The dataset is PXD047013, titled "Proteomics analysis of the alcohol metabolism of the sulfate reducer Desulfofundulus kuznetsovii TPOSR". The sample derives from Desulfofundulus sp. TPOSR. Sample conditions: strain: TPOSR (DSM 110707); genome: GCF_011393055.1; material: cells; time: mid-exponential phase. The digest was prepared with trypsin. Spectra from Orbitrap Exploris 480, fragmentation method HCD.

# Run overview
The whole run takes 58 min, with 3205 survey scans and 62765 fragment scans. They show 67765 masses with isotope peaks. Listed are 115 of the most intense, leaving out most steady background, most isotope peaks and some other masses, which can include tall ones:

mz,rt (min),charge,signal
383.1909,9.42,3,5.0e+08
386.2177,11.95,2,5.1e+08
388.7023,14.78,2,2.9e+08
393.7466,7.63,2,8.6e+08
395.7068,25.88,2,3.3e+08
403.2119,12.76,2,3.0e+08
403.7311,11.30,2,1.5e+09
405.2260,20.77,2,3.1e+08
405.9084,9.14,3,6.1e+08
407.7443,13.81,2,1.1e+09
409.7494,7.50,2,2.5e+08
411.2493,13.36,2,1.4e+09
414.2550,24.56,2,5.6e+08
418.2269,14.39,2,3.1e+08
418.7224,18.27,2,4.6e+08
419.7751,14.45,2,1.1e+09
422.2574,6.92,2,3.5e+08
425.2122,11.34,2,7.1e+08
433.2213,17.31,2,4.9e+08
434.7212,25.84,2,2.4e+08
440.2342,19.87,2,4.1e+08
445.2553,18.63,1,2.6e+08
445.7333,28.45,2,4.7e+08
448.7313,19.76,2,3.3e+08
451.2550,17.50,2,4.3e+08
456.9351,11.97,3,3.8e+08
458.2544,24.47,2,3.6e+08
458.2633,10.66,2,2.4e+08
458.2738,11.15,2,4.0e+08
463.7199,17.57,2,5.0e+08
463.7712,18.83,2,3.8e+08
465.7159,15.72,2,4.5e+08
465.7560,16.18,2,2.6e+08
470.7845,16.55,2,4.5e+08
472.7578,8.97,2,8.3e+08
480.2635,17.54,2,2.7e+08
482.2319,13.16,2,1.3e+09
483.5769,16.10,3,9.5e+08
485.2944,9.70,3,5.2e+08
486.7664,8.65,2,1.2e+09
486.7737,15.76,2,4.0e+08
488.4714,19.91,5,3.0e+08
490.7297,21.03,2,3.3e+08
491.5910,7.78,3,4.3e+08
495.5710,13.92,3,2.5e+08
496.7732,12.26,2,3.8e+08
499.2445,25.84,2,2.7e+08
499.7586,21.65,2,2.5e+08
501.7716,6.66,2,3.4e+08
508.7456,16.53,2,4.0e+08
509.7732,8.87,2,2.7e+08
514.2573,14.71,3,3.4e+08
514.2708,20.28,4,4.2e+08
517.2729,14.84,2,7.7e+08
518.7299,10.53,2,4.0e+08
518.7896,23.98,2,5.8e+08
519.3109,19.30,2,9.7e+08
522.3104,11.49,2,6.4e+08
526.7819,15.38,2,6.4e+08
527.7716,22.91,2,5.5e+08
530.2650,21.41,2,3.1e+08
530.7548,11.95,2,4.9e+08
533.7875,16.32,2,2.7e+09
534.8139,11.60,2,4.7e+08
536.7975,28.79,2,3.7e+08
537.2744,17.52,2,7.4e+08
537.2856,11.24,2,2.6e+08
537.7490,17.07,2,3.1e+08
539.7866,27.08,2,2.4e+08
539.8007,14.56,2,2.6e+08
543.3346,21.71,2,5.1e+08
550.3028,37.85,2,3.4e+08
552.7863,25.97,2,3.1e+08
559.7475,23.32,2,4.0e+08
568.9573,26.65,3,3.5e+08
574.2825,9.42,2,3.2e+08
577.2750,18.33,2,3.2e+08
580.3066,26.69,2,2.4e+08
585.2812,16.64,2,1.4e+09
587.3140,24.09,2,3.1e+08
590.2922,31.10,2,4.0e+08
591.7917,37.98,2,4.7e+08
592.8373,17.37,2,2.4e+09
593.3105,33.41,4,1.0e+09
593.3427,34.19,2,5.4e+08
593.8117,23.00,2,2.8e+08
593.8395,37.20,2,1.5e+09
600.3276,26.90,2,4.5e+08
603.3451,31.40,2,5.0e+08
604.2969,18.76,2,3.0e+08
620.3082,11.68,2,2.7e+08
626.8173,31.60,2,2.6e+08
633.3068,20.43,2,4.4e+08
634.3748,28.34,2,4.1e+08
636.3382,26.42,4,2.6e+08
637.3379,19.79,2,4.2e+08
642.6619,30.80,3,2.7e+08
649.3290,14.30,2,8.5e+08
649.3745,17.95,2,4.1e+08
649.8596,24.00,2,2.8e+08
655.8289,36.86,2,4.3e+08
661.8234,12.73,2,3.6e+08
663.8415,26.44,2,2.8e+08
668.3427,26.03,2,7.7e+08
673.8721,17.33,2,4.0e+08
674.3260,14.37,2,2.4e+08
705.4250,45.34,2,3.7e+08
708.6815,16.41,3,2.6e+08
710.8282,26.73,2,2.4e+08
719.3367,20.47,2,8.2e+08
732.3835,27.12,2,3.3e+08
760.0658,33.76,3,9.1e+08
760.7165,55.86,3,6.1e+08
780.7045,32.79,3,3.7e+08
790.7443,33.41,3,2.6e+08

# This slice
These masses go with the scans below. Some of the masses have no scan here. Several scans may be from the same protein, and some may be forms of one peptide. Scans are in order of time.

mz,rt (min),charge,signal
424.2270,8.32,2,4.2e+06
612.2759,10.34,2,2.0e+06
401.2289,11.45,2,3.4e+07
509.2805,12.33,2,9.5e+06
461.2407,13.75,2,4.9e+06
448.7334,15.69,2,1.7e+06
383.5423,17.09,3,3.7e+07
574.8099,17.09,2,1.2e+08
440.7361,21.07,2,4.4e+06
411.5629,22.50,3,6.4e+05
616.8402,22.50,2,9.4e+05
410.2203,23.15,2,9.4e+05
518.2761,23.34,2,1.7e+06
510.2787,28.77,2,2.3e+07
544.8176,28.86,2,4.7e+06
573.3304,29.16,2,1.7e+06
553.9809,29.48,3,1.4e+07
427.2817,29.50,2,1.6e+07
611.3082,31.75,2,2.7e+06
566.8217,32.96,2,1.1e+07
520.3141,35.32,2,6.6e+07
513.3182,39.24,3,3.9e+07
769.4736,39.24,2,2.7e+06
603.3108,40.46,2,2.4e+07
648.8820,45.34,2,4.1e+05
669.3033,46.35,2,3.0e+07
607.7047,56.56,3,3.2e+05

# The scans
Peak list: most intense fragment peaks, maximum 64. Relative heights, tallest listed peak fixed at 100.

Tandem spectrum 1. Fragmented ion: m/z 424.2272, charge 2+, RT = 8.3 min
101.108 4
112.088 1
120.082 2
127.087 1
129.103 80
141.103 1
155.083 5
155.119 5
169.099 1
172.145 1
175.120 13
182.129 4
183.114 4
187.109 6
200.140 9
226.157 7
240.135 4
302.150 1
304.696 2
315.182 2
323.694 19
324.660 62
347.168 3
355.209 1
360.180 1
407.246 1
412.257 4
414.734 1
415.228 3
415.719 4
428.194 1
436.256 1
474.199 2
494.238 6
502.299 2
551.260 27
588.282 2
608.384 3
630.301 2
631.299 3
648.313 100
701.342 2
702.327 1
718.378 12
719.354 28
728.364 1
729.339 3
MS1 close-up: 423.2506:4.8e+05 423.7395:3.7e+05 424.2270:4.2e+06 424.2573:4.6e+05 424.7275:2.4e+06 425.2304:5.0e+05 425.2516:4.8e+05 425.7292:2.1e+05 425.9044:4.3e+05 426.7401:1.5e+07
Best hit: KAPGFGDR - almost certain, 99%
Source protein: Chaperonin GroEL (groEL, A0A1M6E6S5, Desulfofundulus thermosubterraneus)
Fragment ions:
- 175.120: y1
- 347.168: y3
- 494.238: y4
- 551.260: y5
- 648.313: y6
- 324.660: y6^2
- 719.354: y7
- 360.180: y7^2
- 200.140: b2
- 630.301: y6-H2O
- 701.342: y7-H2O
- 702.327: y7-NH3
- 182.129: b2-H2O
- 183.114: b2-NH3
- 169.099: b4-NH3^2
- 101.108: a1
- 172.145: a2
- 127.087: int(PG-CO)
- 155.083: int(PG)
- 302.150: int(PGF)
- 474.199: int(PGFGD)
- 112.088: imm R-NH3
- 120.082: imm F

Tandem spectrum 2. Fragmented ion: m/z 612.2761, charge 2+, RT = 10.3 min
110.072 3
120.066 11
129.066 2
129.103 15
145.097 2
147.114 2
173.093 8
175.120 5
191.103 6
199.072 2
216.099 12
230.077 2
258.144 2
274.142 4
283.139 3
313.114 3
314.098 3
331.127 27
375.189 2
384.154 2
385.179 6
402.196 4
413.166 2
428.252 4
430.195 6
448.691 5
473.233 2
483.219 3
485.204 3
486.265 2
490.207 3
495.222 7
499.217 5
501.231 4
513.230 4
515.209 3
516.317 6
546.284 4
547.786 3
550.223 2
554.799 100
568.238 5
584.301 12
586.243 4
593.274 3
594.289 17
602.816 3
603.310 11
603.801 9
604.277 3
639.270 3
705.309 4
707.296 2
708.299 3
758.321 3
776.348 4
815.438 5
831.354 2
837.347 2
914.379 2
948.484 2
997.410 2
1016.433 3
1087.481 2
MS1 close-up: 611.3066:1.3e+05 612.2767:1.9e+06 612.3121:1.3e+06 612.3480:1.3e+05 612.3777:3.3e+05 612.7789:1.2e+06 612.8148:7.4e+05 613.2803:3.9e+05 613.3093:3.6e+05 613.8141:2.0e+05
Best hit: TNDVAGDGTTTAT - almost certain, 99%
Source protein: Chaperonin GroEL (groEL, A0A1M6E6S5, Desulfofundulus thermosubterraneus)
Fragment ions:
- 120.066: y1
- 191.103: y2
- 216.099: b2
- 331.127: b3
- 430.195: b4
- 501.231: b5
- 831.354: b9
- 173.093: y2-H2O
- 274.142: y3-H2O
- 375.189: y4-H2O
- 705.309: y8-H2O
- 776.348: y9-H2O
- 199.072: b2-NH3
- 313.114: b3-H2O
- 314.098: b3-NH3
- 413.166: b4-NH3
- 483.219: b5-H2O
- 230.077: int(GDG)

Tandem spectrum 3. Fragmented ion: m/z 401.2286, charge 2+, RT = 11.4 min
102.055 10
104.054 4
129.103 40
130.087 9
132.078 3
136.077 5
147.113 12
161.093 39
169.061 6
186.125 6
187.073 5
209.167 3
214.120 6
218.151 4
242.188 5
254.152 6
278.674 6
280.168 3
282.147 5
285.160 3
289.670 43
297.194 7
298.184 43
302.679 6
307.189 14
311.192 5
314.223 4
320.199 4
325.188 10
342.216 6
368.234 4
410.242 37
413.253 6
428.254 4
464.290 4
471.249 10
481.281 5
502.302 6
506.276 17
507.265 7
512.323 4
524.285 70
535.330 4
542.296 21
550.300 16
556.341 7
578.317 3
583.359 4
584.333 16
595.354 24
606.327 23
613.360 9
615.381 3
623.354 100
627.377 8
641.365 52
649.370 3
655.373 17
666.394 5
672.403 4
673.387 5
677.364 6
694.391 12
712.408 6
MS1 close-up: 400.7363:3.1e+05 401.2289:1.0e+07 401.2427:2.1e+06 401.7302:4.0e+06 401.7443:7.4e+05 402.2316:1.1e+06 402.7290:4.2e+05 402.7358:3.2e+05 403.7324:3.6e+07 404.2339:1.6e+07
Best hit: EGLKNVAA - almost certain, 99%
Source protein: Chaperonin GroEL (groEL, A0A1M6E6S5, Desulfofundulus thermosubterraneus)
Fragment ions:
- 161.093: y2
- 502.302: y5
- 615.381: y6
- 672.403: y7
- 187.073: b2
- 428.254: b4
- 542.296: b5
- 641.365: b6
- 712.408: b7
- 655.373: y7-NH3
- 169.061: b2-H2O
- 282.147: b3-H2O
- 410.242: b4-H2O
- 524.285: b5-H2O
- 623.354: b6-H2O
- 694.391: b7-H2O
- 102.055: a1
- 186.125: int(NV-CO)
- 214.120: int(NV)
- 242.188: int(LK)
- 342.216: int(KNV)
- 413.253: int(GLKN)

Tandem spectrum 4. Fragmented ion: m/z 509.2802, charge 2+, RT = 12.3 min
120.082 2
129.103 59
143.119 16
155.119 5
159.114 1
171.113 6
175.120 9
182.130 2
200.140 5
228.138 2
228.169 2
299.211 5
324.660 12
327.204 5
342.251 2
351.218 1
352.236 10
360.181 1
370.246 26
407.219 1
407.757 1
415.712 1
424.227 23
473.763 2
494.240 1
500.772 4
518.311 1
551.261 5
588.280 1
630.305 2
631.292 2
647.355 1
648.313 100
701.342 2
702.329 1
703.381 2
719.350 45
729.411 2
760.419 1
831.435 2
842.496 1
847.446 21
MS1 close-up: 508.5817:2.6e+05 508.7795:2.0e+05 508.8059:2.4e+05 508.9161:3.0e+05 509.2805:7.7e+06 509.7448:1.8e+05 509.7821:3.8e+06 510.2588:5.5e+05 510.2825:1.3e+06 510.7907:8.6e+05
Against scan 1, this peptide measures about 170.11 Da heavier. Shared peaks include scan 1's y1, y4, y5, y6, y6^2, y7 and y7^2. Shifted by that mass: that scan's b2 to 370.246 (b4 here).
Best hit: AVKAPGFGDR - almost certain, 99%
Source protein: Chaperonin GroEL (groEL, A0A1M6E6S5, Desulfofundulus thermosubterraneus)
Fragment ions:
- 175.120: y1
- 494.240: y4
- 551.261: y5
- 648.313: y6
- 324.660: y6^2
- 719.350: y7
- 360.181: y7^2
- 847.446: y8
- 424.227: y8^2
- 473.763: y9^2
- 171.113: b2
- 299.211: b3
- 370.246: b4
- 630.305: y6-H2O
- 631.292: y6-NH3
- 701.342: y7-H2O
- 702.329: y7-NH3
- 415.712: y8-NH3^2
- 352.236: b4-H2O
- 143.119: a2
- 342.251: a4
- 500.772: p-NH3^2
- 200.140: int(KA)
- 120.082: imm F

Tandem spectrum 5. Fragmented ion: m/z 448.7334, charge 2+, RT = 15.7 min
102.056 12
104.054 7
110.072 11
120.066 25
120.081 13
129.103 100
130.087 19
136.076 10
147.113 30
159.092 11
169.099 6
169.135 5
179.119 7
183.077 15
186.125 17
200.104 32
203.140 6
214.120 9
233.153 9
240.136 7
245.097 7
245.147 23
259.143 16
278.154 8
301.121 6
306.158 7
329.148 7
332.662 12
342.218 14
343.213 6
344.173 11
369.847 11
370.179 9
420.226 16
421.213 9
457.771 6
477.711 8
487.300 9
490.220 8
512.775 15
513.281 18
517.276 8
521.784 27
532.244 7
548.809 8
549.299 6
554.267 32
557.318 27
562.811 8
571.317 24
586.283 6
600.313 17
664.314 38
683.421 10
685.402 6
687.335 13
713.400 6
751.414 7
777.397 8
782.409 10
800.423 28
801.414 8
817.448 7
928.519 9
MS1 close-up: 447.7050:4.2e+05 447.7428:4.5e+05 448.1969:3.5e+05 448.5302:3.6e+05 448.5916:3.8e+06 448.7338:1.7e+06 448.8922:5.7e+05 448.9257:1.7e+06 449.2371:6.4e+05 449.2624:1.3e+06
Best hit: KFGSPM[Oxidation]IT - highly likely, 95%
Source protein: Chaperonin GroEL (groEL, A0A1M6E6S5, Desulfofundulus thermosubterraneus)
Fragment ions:
- 120.066: y1
- 233.153: y2
- 420.226: b4
- 517.276: b5
- 259.143: b5^2
- 664.314: b6
- 332.662: b6^2
- 777.397: b7
- 102.056: y1-H2O
- 600.313: b6-CH4SO
- 713.400: b7-CH4SO
- 104.054: imm M
- 120.081: imm F

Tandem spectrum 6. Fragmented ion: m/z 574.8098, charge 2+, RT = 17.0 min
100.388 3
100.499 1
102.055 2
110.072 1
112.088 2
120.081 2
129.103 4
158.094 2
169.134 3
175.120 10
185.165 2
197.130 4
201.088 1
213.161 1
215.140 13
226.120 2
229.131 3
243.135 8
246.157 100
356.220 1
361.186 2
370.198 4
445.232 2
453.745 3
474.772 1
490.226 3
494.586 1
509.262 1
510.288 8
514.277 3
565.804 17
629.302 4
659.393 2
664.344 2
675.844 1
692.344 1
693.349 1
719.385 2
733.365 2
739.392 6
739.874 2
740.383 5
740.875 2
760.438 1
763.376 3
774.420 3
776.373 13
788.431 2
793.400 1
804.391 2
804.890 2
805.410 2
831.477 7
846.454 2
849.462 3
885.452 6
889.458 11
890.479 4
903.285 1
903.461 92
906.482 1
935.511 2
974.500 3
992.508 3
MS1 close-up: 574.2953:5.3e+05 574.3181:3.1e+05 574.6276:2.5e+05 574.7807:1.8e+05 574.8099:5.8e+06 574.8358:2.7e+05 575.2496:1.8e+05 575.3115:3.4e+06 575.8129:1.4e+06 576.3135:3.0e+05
Best hit: EIIFREDAR - almost certain, 99%
Source protein: Chaperonin GroEL (groEL, A0A1M6E6S5, Desulfofundulus thermosubterraneus)
Fragment ions:
- 175.120: y1
- 246.157: y2
- 361.186: y3
- 490.226: y4
- 793.400: y6
- 906.482: y7
- 453.745: y7^2
- 510.288: y8^2
- 243.135: b2
- 356.220: b3
- 659.393: b5
- 788.431: b6
- 903.461: b7
- 974.500: b8
- 158.094: y1-NH3
- 229.131: y2-NH3
- 629.302: y5-NH3
- 776.373: y6-NH3
- 889.458: y7-NH3
- 445.232: y7-NH3^2
- 885.452: b7-H2O
- 102.055: a1
- 215.140: a2
- 760.438: a6
- 565.804: p-H2O^2
- 112.088: imm R-NH3
- 120.081: imm F

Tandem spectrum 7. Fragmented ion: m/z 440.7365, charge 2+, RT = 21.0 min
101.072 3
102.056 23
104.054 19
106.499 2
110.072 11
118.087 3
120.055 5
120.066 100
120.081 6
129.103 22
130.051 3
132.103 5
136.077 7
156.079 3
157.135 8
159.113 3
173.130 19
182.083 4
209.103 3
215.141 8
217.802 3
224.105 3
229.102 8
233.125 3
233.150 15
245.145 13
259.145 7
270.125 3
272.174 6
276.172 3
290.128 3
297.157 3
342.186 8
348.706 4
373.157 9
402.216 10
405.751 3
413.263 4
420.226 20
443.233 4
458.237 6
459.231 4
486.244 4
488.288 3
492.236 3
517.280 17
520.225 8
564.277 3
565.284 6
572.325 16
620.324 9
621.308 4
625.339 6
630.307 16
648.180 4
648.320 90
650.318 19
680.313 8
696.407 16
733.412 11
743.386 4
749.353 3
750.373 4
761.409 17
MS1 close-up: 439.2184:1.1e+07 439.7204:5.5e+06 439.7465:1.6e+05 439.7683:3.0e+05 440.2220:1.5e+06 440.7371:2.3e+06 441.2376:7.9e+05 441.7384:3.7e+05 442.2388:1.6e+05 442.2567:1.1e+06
Compared with scan 5, this peptide measures about 15.99 Da lighter. Shared peaks include scan 5's b4, b5, b5^2, y1 and y2. Shifted by that mass: scan 5's b6 to 648.320, b7 to 761.409.
Best hit: KFGSPMIT - highly likely, 95%
Source protein: Chaperonin GroEL (groEL, A0A1M6E6S5, Desulfofundulus thermosubterraneus)
Fragment ions:
- 120.066: y1
- 233.150: y2
- 276.172: b2
- 420.226: b4
- 517.280: b5
- 259.145: b5^2
- 648.320: b6
- 761.409: b7
- 102.056: y1-H2O
- 215.141: y2-H2O
- 443.233: y4-H2O
- 402.216: b4-H2O
- 630.307: b6-H2O
- 620.324: a6
- 733.412: a7
- 229.102: int(PM)
- 342.186: int(PMI)
- 373.157: int(GSPM)
- 104.054: imm M
- 120.081: imm F

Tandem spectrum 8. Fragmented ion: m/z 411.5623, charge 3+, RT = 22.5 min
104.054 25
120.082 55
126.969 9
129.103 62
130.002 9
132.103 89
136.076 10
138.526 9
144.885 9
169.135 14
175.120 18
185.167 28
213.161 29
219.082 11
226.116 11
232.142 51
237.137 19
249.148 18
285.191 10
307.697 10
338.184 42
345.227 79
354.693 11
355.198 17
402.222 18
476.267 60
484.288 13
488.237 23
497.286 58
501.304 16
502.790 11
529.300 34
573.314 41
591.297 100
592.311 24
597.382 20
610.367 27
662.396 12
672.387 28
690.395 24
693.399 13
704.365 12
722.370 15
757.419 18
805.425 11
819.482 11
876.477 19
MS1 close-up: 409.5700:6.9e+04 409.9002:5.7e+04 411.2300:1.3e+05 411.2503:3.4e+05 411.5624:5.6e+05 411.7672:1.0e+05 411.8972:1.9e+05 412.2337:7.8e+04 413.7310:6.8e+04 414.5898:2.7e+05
Best hit: LDKATIDMLGR - almost certain, 99%
Source protein: Chaperonin GroEL (groEL, A0A1M6E6S5, Desulfofundulus thermosubterraneus)
Fragment ions:
- 175.120: y1
- 232.142: y2
- 345.227: y3
- 476.267: y4
- 591.297: y5
- 805.425: y7
- 876.477: y8
- 502.790: y9^2
- 529.300: b5
- 757.419: b7
- 501.304: a5
- 104.054: imm M

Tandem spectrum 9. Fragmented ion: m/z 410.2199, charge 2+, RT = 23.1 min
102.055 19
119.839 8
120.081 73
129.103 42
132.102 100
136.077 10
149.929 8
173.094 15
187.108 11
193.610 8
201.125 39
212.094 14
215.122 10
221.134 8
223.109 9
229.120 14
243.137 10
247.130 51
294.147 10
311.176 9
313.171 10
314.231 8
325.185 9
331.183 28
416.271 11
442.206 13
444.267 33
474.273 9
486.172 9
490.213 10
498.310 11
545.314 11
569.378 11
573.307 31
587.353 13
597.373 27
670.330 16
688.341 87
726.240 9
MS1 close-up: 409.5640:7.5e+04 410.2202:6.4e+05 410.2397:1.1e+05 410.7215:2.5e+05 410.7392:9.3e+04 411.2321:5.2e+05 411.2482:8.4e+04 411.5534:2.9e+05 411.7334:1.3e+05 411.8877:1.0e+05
Best hit: KAMLEDI - highly likely, 90%
Source protein: Chaperonin GroEL (groEL, A0A1M6E6S5, Desulfofundulus thermosubterraneus)
Fragment ions:
- 132.102: y1
- 247.130: y2
- 331.183: b3
- 444.267: b4
- 573.307: b5
- 688.341: b6
- 229.120: y2-H2O
- 313.171: b3-H2O
- 670.330: b6-H2O
- 416.271: a4
- 545.314: a5
- 243.137: int(LE)
- 102.055: imm E

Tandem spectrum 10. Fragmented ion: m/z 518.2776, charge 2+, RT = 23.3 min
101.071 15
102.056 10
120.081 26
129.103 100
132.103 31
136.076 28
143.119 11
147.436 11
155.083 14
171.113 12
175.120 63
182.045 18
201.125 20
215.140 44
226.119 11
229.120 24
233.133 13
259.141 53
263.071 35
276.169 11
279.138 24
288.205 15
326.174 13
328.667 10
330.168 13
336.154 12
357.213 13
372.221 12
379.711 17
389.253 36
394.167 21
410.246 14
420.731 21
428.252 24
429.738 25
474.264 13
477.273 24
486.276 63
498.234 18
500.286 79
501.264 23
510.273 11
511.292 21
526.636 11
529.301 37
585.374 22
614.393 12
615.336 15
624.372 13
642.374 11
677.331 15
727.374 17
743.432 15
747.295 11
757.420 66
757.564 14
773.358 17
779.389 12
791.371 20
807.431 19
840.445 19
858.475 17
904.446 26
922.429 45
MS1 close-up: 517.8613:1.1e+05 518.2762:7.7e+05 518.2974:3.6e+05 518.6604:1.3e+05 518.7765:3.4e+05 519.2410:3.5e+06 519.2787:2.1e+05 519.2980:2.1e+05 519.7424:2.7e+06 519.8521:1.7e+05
Compared with scan 8, this peptide measures about 197.12 Da lighter. The peaks in common include that scan's b5 and b7. Shifted by that mass: that scan's y4 to 279.138 (y2 here), y5 to 394.167 (y3 here).
Best hit: LDKATIDM[Oxidation]L - almost certain, 99%
Source protein: Chaperonin GroEL (groEL, A0A1M6E6S5, Desulfofundulus thermosubterraneus)
Fragment ions:
- 132.103: y1
- 279.138: y2
- 394.167: y3
- 807.431: y7
- 229.120: b2
- 357.213: b3
- 428.252: b4
- 529.301: b5
- 757.420: b7
- 904.446: b8
- 215.140: y2-CH4SO
- 330.168: y3-CH4SO
- 615.336: y6-CH4SO
- 743.432: y7-CH4SO
- 410.246: b4-H2O
- 511.292: b5-H2O
- 624.372: b6-H2O
- 840.445: b8-CH4SO
- 201.125: a2
- 486.276: p-CH4SO^2

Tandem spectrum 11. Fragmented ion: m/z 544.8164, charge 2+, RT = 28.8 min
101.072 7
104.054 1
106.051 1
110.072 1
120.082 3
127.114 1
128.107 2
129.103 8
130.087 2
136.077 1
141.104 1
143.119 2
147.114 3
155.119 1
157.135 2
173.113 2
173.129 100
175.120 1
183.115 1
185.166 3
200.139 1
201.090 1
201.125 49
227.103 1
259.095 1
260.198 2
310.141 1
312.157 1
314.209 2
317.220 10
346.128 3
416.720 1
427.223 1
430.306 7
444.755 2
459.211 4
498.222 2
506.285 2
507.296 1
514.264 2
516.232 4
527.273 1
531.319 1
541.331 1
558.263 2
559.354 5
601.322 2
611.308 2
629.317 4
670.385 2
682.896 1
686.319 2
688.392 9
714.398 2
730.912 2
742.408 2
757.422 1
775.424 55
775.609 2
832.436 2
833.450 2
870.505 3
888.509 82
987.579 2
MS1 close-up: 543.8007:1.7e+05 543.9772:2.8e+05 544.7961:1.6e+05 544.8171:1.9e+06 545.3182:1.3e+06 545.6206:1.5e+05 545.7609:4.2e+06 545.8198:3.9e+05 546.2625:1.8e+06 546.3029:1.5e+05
Best hit: TVISEELGLK - almost certain, 99%
Source protein: Chaperonin GroEL (groEL, A0A1M6E6S5, Desulfofundulus thermosubterraneus)
Fragment ions:
- 147.114: y1
- 260.198: y2
- 317.220: y3
- 430.306: y4
- 559.354: y5
- 688.392: y6
- 775.424: y7
- 888.509: y8
- 444.755: y8^2
- 987.579: y9
- 201.125: b2
- 314.209: b3
- 129.103: y1-H2O
- 130.087: y1-NH3
- 670.385: y6-H2O
- 870.505: y8-H2O
- 183.115: b2-H2O
- 173.129: a2
- 259.095: int(EE)
- 346.128: int(SEE)
- 459.211: int(ISEE)

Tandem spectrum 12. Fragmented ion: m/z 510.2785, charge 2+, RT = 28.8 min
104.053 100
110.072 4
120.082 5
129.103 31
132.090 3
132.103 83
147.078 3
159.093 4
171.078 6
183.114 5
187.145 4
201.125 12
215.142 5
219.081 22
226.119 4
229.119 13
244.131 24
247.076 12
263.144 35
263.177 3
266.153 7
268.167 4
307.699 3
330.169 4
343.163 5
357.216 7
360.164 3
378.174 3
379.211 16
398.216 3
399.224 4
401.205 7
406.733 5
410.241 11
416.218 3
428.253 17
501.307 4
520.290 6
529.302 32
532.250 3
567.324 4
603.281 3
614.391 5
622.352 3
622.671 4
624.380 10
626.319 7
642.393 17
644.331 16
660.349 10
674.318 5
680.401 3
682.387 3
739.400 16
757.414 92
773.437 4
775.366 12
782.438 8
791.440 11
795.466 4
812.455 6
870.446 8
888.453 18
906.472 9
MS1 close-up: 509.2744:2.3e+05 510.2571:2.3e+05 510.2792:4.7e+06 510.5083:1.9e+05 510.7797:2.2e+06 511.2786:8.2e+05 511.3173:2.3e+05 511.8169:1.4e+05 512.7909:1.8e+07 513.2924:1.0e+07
Compared with scan 10, the neutral mass is about 16.00 Da lighter. Shared peaks include that scan's b2, b3, b4, b5, b7 and y1. Shifted by that mass: scan 10's b8 to 888.453, y2 to 263.144, y3 to 378.174, y7 to 791.440.
Best hit: LDKATIDML - almost certain, 99%
Source protein: Chaperonin GroEL (groEL, A0A1M6E6S5, Desulfofundulus thermosubterraneus)
Fragment ions:
- 132.103: y1
- 263.144: y2
- 378.174: y3
- 791.440: y7
- 906.472: y8
- 229.119: b2
- 357.216: b3
- 428.253: b4
- 529.302: b5
- 642.393: b6
- 757.414: b7
- 379.211: b7^2
- 888.453: b8
- 360.164: y3-H2O
- 410.241: b4-H2O
- 624.380: b6-H2O
- 739.400: b7-H2O
- 870.446: b8-H2O
- 201.125: a2
- 501.307: a5
- 614.391: a6
- 187.145: int(TI-CO)
- 215.142: int(TI)
- 219.081: int(DM-CO)
- 244.131: int(DK)
- 247.076: int(DM)
- 330.169: int(TID)
- 401.205: int(ATID)
- 416.218: int(DKAT)
- 104.053: imm M

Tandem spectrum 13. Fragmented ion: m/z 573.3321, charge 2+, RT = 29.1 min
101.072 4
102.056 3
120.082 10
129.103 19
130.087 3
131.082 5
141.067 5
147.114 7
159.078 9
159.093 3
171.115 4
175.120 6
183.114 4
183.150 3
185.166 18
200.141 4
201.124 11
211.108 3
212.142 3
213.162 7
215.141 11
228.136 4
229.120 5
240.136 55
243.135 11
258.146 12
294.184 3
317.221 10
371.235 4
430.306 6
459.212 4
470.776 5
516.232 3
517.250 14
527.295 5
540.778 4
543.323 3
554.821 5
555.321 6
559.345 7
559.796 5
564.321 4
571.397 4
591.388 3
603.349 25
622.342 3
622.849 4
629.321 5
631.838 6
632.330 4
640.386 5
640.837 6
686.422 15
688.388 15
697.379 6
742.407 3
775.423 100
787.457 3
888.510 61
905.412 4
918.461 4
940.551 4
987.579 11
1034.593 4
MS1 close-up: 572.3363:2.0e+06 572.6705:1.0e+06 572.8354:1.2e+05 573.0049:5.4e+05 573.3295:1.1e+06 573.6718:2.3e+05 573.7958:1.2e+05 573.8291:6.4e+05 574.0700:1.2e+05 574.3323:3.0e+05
Compared with scan 11, the neutral mass is about 57.03 Da heavier. Recurring here: scan 11's y1, y3, y4, y5, y6, y7, y8 and y9. Shifted by that mass: that scan's b3 to 371.235 (b4 here).
Best hit: GTVISEELGLK - highly likely, 90%
Source protein: Chaperonin GroEL (groEL, A0A1M6E6S5, Desulfofundulus thermosubterraneus)
Fragment ions:
- 147.114: y1
- 317.221: y3
- 430.306: y4
- 559.345: y5
- 688.388: y6
- 775.423: y7
- 888.510: y8
- 987.579: y9
- 159.078: b2
- 258.146: b3
- 371.235: b4
- 129.103: y1-H2O
- 130.087: y1-NH3
- 141.067: b2-H2O
- 240.136: b3-H2O
- 131.082: a2
- 564.321: p-H2O^2
- 171.115: int(LG)
- 183.114: int(TV-H2O)
- 185.166: int(VI-CO)
- 201.124: int(TV)
- 213.162: int(VI)
- 215.141: int(EL-CO)
- 243.135: int(EL)
- 459.212: int(ISEE)
- 102.056: imm E

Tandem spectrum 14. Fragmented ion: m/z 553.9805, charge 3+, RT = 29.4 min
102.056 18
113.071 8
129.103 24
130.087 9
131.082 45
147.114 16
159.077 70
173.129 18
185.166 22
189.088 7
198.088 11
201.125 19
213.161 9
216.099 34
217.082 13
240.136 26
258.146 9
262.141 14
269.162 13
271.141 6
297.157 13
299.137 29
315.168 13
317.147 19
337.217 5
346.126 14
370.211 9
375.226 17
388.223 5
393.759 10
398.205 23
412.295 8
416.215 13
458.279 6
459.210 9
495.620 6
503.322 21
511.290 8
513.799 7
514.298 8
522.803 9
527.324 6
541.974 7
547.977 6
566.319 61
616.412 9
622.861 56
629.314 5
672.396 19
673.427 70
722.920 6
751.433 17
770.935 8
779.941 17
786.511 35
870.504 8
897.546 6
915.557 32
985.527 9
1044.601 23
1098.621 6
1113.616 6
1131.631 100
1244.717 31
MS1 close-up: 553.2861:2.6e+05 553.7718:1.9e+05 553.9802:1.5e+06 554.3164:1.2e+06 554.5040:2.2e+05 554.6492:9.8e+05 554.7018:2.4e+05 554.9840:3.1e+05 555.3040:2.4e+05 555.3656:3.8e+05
Best hit: TGGTVISEELGLKLDK - almost certain, 99%
Source protein: Chaperonin GroEL (groEL, A0A1M6E6S5, Desulfofundulus thermosubterraneus)
Fragment ions:
- 147.114: y1
- 262.141: y2
- 375.226: y3
- 503.322: y4
- 616.412: y5
- 673.427: y6
- 337.217: y6^2
- 786.511: y7
- 393.759: y7^2
- 915.557: y8
- 458.279: y8^2
- 1044.601: y9
- 522.803: y9^2
- 1131.631: y10
- 566.319: y10^2
- 1244.717: y11
- 622.861: y11^2
- 672.396: y12^2
- 722.920: y13^2
- 751.433: y14^2
- 779.941: y15^2
- 159.077: b2
- 216.099: b3
- 317.147: b4
- 416.215: b5
- 129.103: y1-H2O
- 130.087: y1-NH3
- 897.546: y8-H2O
- 513.799: y9-H2O^2
- 1113.616: y10-H2O
- 770.935: y15-H2O^2
- 198.088: b3-H2O
- 299.137: b4-H2O
- 398.205: b5-H2O
- 511.290: b6-H2O
- 131.082: a2
- 388.223: a5
- 547.977: p-H2O^3
- 173.129: int(TV-CO)
- 185.166: int(VI-CO)
- 189.088: int(SE-CO)
- 201.125: int(TV)
- 213.161: int(VI)
- 217.082: int(SE)
- 240.136: int(GTV-H2O)
- 258.146: int(GTV)
- 315.168: int(GGTV)
- 346.126: int(SEE)
- 412.295: int(LGLK)
- 459.210: int(ISEE)
- 102.056: imm E
- 514.298: y9-H2O^2 isotope

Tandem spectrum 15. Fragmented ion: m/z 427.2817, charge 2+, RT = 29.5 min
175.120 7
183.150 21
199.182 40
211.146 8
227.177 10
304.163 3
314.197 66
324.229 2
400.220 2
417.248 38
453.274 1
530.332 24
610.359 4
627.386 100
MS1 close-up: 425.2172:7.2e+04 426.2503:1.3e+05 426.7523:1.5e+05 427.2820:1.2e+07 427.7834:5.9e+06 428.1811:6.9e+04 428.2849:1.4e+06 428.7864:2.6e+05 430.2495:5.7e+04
Best hit: LLPILER - almost certain, 99%
Source protein: Chaperonin GroEL (groEL, A0A1M6E6S5, Desulfofundulus thermosubterraneus)
Fragment ions:
- 175.120: y1
- 304.163: y2
- 417.248: y3
- 530.332: y4
- 627.386: y5
- 314.197: y5^2
- 227.177: b2
- 324.229: b3
- 400.220: y3-NH3
- 610.359: y5-NH3
- 199.182: a2
- 183.150: int(LP-CO)
- 211.146: int(LP)
- 453.274: int(PILE)

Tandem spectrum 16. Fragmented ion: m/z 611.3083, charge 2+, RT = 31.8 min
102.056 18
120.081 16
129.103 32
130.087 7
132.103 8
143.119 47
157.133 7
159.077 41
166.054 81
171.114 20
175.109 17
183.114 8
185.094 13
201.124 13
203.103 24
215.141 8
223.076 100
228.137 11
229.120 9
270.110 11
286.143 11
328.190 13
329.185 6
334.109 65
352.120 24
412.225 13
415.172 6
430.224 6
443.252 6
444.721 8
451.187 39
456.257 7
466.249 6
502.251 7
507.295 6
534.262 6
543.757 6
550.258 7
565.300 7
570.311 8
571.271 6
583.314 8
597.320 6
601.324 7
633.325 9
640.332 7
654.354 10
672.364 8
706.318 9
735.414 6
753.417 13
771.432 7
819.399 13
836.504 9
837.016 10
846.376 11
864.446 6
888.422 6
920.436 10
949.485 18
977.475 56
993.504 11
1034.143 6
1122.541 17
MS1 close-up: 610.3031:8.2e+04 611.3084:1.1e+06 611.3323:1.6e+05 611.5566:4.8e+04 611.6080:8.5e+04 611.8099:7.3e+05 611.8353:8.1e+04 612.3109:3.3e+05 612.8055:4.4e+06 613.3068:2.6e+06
Best hit: GIGTTLEVVEGM[Oxidation] - almost certain, 99%
Source protein: Chaperonin GroEL (groEL, A0A1M6E6S5, Desulfofundulus thermosubterraneus)
Fragment ions:
- 166.054: y1
- 223.076: y2
- 352.120: y3
- 451.187: y4
- 550.258: y5
- 171.114: b2
- 228.137: b3
- 329.185: b4
- 672.364: b7
- 771.432: b8
- 159.077: y2-CH4SO
- 334.109: y3-H2O
- 412.225: b5-H2O
- 654.354: b7-H2O
- 753.417: b8-H2O
- 143.119: a2
- 175.109: int(TT-CO)
- 185.094: int(TT-H2O)
- 201.124: int(EV-CO)
- 203.103: int(TT)
- 215.141: int(TL)
- 229.120: int(EV)
- 286.143: int(VEG)
- 328.190: int(EVV)
- 443.252: int(TLEV)
- 102.056: imm E

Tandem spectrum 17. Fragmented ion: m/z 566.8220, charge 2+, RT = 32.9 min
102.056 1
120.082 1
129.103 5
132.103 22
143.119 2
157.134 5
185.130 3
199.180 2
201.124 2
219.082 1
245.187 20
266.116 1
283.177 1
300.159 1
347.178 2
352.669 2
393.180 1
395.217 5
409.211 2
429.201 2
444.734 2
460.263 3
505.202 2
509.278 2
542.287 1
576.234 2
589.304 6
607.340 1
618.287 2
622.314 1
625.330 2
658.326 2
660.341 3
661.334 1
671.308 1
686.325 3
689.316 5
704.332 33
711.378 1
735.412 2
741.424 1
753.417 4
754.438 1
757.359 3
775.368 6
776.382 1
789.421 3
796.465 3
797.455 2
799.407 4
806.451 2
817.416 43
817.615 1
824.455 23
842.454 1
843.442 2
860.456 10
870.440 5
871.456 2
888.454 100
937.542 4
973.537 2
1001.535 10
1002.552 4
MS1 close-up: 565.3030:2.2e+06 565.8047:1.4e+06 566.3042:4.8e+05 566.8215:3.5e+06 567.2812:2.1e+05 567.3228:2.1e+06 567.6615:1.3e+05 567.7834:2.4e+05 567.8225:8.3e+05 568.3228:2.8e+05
Best hit: KAM[Oxidation]LEDIAIL - almost certain, 99%
Source protein: Chaperonin GroEL (groEL, A0A1M6E6S5, Desulfofundulus thermosubterraneus)
Fragment ions:
- 132.103: y1
- 245.187: y2
- 347.178: b3
- 460.263: b4
- 589.304: b5
- 704.332: b6
- 352.669: b6^2
- 817.416: b7
- 409.211: b7^2
- 888.454: b8
- 444.734: b8^2
- 1001.535: b9
- 283.177: b3-CH4SO
- 686.325: b6-H2O
- 753.417: b7-CH4SO
- 799.407: b7-H2O
- 824.455: b8-CH4SO
- 870.440: b8-H2O
- 937.542: b9-CH4SO
- 789.421: a7
- 860.456: a8
- 973.537: a9
- 157.134: int(IA-CO)
- 185.130: int(IA)
- 219.082: int(AM[Oxidation])
- 300.159: int(DIA)
- 429.201: int(EDIA)
- 505.202: int(M[Oxidation]LED)
- 102.056: imm E

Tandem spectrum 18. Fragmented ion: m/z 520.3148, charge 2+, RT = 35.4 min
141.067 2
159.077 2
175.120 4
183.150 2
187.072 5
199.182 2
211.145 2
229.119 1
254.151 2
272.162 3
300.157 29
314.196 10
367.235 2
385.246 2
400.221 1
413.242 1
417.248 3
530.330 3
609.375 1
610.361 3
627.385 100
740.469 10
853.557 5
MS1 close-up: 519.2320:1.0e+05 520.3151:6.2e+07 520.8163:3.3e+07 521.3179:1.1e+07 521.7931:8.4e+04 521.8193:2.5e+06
Relative to scan 15, the neutral mass is about 186.07 Da heavier. Shared peaks include that scan's y1, y3, y4, y5 and y5^2. Shifted by that mass: scan 15's b2 to 413.242 (b4 here).
Best hit: ADLLPILER - almost certain, 99%
Source protein: Chaperonin GroEL (groEL, A0A1M6E6S5, Desulfofundulus thermosubterraneus)
Fragment ions:
- 175.120: y1
- 417.248: y3
- 530.330: y4
- 627.385: y5
- 314.196: y5^2
- 740.469: y6
- 853.557: y7
- 187.072: b2
- 300.157: b3
- 413.242: b4
- 400.221: y3-NH3
- 609.375: y5-H2O
- 610.361: y5-NH3
- 159.077: a2
- 272.162: a3
- 385.246: a4
- 183.150: int(LP-CO)
- 211.145: int(LP)
- 229.119: int(DL)

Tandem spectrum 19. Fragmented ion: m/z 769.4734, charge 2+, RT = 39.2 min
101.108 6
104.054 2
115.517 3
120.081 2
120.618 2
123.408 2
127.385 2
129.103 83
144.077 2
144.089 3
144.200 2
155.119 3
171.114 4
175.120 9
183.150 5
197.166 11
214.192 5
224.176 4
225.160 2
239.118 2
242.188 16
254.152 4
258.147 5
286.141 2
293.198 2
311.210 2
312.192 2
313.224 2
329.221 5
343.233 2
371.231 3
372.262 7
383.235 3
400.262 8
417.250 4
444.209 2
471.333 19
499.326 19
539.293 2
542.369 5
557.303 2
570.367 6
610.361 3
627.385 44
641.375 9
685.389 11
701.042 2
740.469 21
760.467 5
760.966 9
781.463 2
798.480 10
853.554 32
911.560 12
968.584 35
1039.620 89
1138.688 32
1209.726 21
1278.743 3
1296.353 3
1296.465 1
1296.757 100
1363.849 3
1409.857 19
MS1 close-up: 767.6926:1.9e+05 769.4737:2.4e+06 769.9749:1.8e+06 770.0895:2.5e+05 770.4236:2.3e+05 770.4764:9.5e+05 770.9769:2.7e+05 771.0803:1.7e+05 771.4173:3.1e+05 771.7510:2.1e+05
Compared with scan 18, the neutral mass is about 498.32 Da heavier. Shared peaks include that scan's y1, y3, y5, y6 and y7. Moved by the same mass: scan 18's b2 to 685.389 (b7 here), b3 to 798.480 (b8 here), b4 to 911.560 (b9 here).
Best hit: KISAVADLLPILER - almost certain, 99%
Source protein: Chaperonin GroEL (groEL, A0A1M6E6S5, Desulfofundulus thermosubterraneus)
Fragment ions:
- 175.120: y1
- 417.250: y3
- 627.385: y5
- 740.469: y6
- 853.554: y7
- 968.584: y8
- 1039.620: y9
- 1138.688: y10
- 1209.726: y11
- 1296.757: y12
- 1409.857: y13
- 242.188: b2
- 329.221: b3
- 400.262: b4
- 499.326: b5
- 570.367: b6
- 685.389: b7
- 798.480: b8
- 911.560: b9
- 610.361: y5-NH3
- 1278.743: y12-H2O
- 224.176: b2-H2O
- 225.160: b2-NH3
- 311.210: b3-H2O
- 312.192: b3-NH3
- 383.235: b4-NH3
- 101.108: a1
- 214.192: a2
- 372.262: a4
- 471.333: a5
- 542.369: a6
- 760.467: p-H2O^2
- 760.966: p-NH3^2
- 171.114: int(AV)
- 258.147: int(SAV)
- 286.141: int(VAD)
- 371.231: int(ISAV)

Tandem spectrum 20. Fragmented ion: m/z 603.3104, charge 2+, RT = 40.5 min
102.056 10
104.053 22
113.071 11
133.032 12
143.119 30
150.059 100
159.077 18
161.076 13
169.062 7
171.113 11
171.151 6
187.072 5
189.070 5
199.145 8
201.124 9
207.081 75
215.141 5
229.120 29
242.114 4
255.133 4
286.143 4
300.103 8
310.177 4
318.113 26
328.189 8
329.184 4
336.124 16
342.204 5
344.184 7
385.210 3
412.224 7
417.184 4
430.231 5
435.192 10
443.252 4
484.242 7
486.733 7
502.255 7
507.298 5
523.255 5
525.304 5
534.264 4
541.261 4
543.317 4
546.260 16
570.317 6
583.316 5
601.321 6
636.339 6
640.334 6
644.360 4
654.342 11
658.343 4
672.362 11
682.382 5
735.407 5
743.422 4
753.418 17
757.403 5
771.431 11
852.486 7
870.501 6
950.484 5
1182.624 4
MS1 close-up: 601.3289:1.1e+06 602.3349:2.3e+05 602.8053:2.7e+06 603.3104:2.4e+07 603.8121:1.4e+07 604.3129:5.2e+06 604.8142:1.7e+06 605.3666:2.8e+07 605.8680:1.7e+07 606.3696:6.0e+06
Relative to scan 16, this peptide measures about 16.00 Da lighter. The peaks in common include scan 16's b2, b4, b7 and b8. Moved by the same mass: that scan's y1 to 150.059, y2 to 207.081, y3 to 336.124, y4 to 435.192, y5 to 534.264.
Best hit: GIGTTLEVVEGM - almost certain, 99%
Source protein: Chaperonin GroEL (groEL, A0A1M6E6S5, Desulfofundulus thermosubterraneus)
Fragment ions:
- 150.059: y1
- 207.081: y2
- 336.124: y3
- 435.192: y4
- 534.264: y5
- 171.113: b2
- 329.184: b4
- 430.231: b5
- 543.317: b6
- 672.362: b7
- 771.431: b8
- 870.501: b9
- 189.070: y2-H2O
- 318.113: y3-H2O
- 417.184: y4-H2O
- 412.224: b5-H2O
- 525.304: b6-H2O
- 654.342: b7-H2O
- 753.418: b8-H2O
- 852.486: b9-H2O
- 143.119: a2
- 644.360: a7
- 159.077: int(GT)
- 169.062: int(EG-H2O)
- 171.151: int(VV-CO)
- 187.072: int(EG)
- 199.145: int(VV)
- 201.124: int(EV-CO)
- 215.141: int(TL)
- 229.120: int(EV)
- 286.143: int(VEG)
- 310.177: int(EVV-H2O)
- 328.189: int(EVV)
- 342.204: int(LEV)
- 344.184: int(TLE)
- 385.210: int(VVEG)
- 443.252: int(TLEV)
- 102.056: imm E
- 104.053: imm M

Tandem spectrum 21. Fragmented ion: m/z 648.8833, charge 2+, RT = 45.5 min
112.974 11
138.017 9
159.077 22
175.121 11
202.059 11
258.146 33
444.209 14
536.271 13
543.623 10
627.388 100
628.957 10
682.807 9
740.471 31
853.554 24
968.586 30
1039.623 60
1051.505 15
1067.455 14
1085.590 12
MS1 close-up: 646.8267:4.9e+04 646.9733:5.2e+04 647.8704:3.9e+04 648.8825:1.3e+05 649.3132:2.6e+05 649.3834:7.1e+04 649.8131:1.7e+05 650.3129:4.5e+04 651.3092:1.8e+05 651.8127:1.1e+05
Relative to scan 19, this peptide measures about 241.18 Da lighter. The peaks in common include scan 19's y1, y5, y6, y7, y8 and y9. Shifted by that mass: scan 19's b4 to 159.077 (b2 here), b5 to 258.146 (b3 here), b7 to 444.209 (b5 here).
Best hit: SAVADLLPILER - almost certain, 99%
Source protein: Chaperonin GroEL (groEL, A0A1M6E6S5, Desulfofundulus thermosubterraneus)
Fragment ions:
- 175.121: y1
- 627.388: y5
- 740.471: y6
- 853.554: y7
- 968.586: y8
- 1039.623: y9
- 159.077: b2
- 258.146: b3
- 444.209: b5

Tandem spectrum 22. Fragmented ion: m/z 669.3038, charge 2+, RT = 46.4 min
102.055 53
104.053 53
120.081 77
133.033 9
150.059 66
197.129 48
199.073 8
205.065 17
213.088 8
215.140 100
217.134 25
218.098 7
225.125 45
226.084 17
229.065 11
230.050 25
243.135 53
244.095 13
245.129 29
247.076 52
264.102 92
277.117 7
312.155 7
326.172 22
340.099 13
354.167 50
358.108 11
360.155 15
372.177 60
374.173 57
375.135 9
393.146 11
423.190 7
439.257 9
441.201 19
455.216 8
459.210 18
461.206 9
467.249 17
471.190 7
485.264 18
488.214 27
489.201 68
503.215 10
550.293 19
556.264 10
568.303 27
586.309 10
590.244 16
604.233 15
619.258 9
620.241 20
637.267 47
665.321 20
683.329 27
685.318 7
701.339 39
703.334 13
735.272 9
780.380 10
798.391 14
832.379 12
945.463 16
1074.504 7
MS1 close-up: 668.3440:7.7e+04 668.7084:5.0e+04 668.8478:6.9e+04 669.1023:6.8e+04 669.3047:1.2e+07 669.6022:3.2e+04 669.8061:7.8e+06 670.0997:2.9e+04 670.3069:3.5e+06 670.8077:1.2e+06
Best hit: EIELTDPFENM - almost certain, 99%
Source protein: Chaperonin GroEL (groEL, A0A1M6E6S5, Desulfofundulus thermosubterraneus)
Fragment ions:
- 150.059: y1
- 264.102: y2
- 393.146: y3
- 637.267: y5
- 243.135: b2
- 372.177: b3
- 485.264: b4
- 586.309: b5
- 701.339: b6
- 798.391: b7
- 945.463: b8
- 1074.504: b9
- 247.076: y2-NH3
- 375.135: y3-H2O
- 619.258: y5-H2O
- 620.241: y5-NH3
- 735.272: y6-NH3
- 225.125: b2-H2O
- 354.167: b3-H2O
- 467.249: b4-H2O
- 568.303: b5-H2O
- 683.329: b6-H2O
- 780.380: b7-H2O
- 102.055: a1
- 215.140: a2
- 213.088: int(DP)
- 217.134: int(PF-CO)
- 226.084: int(EN-H2O)
- 244.095: int(EN)
- 245.129: int(PF)
- 277.117: int(FE)
- 360.155: int(DPF)
- 374.173: int(PFE)
- 459.210: int(ELTD)
- 461.206: int(TDPF)
- 488.214: int(PFEN)
- 489.201: int(DPFE)
- 104.053: imm M
- 120.081: imm F

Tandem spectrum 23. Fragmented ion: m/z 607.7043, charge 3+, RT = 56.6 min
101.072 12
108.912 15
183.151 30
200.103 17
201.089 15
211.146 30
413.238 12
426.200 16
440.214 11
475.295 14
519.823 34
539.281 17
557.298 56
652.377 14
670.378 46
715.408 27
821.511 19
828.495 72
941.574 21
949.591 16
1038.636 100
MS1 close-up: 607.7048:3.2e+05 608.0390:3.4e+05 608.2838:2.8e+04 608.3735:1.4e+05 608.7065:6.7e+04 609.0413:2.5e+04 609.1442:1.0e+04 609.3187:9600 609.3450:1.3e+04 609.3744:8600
Best hit: ISAVADLLPILERIVQA - highly likely, 90%
Source protein: Chaperonin GroEL (groEL, A0A1M6E6S5, Desulfofundulus thermosubterraneus)
Fragment ions:
- 715.408: y6
- 828.495: y7
- 941.574: y8
- 1038.636: y9
- 519.823: y9^2
- 557.298: b6
- 670.378: b7
- 200.103: y2-H2O
- 201.089: y2-NH3
- 413.238: y4-NH3
- 539.281: b6-H2O
- 652.377: b7-H2O
- 183.151: int(LP-CO)
- 211.146: int(LP)
- 101.072: imm Q

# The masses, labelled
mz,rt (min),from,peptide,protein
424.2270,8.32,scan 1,KAPGFGDR,groEL
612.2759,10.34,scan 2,TNDVAGDGTTTAT,groEL
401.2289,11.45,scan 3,EGLKNVAA,groEL
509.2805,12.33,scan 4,AVKAPGFGDR,groEL
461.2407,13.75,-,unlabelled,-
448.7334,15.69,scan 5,KFGSPM[Oxidation]IT,groEL
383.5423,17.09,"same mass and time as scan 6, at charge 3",EIIFREDAR,groEL
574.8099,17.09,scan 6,EIIFREDAR,groEL
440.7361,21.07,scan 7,KFGSPMIT,groEL
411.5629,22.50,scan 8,LDKATIDMLGR,groEL
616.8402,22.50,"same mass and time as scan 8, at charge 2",LDKATIDMLGR,groEL
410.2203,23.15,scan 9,KAMLEDI,groEL
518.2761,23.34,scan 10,LDKATIDM[Oxidation]L,groEL
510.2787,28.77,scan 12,LDKATIDML,groEL
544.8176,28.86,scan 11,TVISEELGLK,groEL
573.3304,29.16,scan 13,GTVISEELGLK,groEL
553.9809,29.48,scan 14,TGGTVISEELGLKLDK,groEL
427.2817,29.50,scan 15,LLPILER,groEL
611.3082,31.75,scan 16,GIGTTLEVVEGM[Oxidation],groEL
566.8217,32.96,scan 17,KAM[Oxidation]LEDIAIL,groEL
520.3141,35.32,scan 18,ADLLPILER,groEL
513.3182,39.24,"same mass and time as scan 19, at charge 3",KISAVADLLPILER,groEL
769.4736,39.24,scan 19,KISAVADLLPILER,groEL
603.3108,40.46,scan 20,GIGTTLEVVEGM,groEL
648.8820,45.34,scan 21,SAVADLLPILER,groEL
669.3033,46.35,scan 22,EIELTDPFENM,groEL
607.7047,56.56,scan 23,ISAVADLLPILERIVQA,groEL

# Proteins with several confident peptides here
- Scans 1, 2, 3, 4, 5, 6, 7, 8, 9, 10, 11, 12, 13, 14, 15, 16, 17, 18, 19, 20, 21, 22 and 23: 20 peptides of Chaperonin GroEL (groEL, A0A1M6E6S5, Desulfofundulus thermosubterraneus). These scans cover residues 5-13, 43-50, 59-69, 81-93, 102-109, 181-192, 225-242, 274-283 and 285-318 of its 539 residues.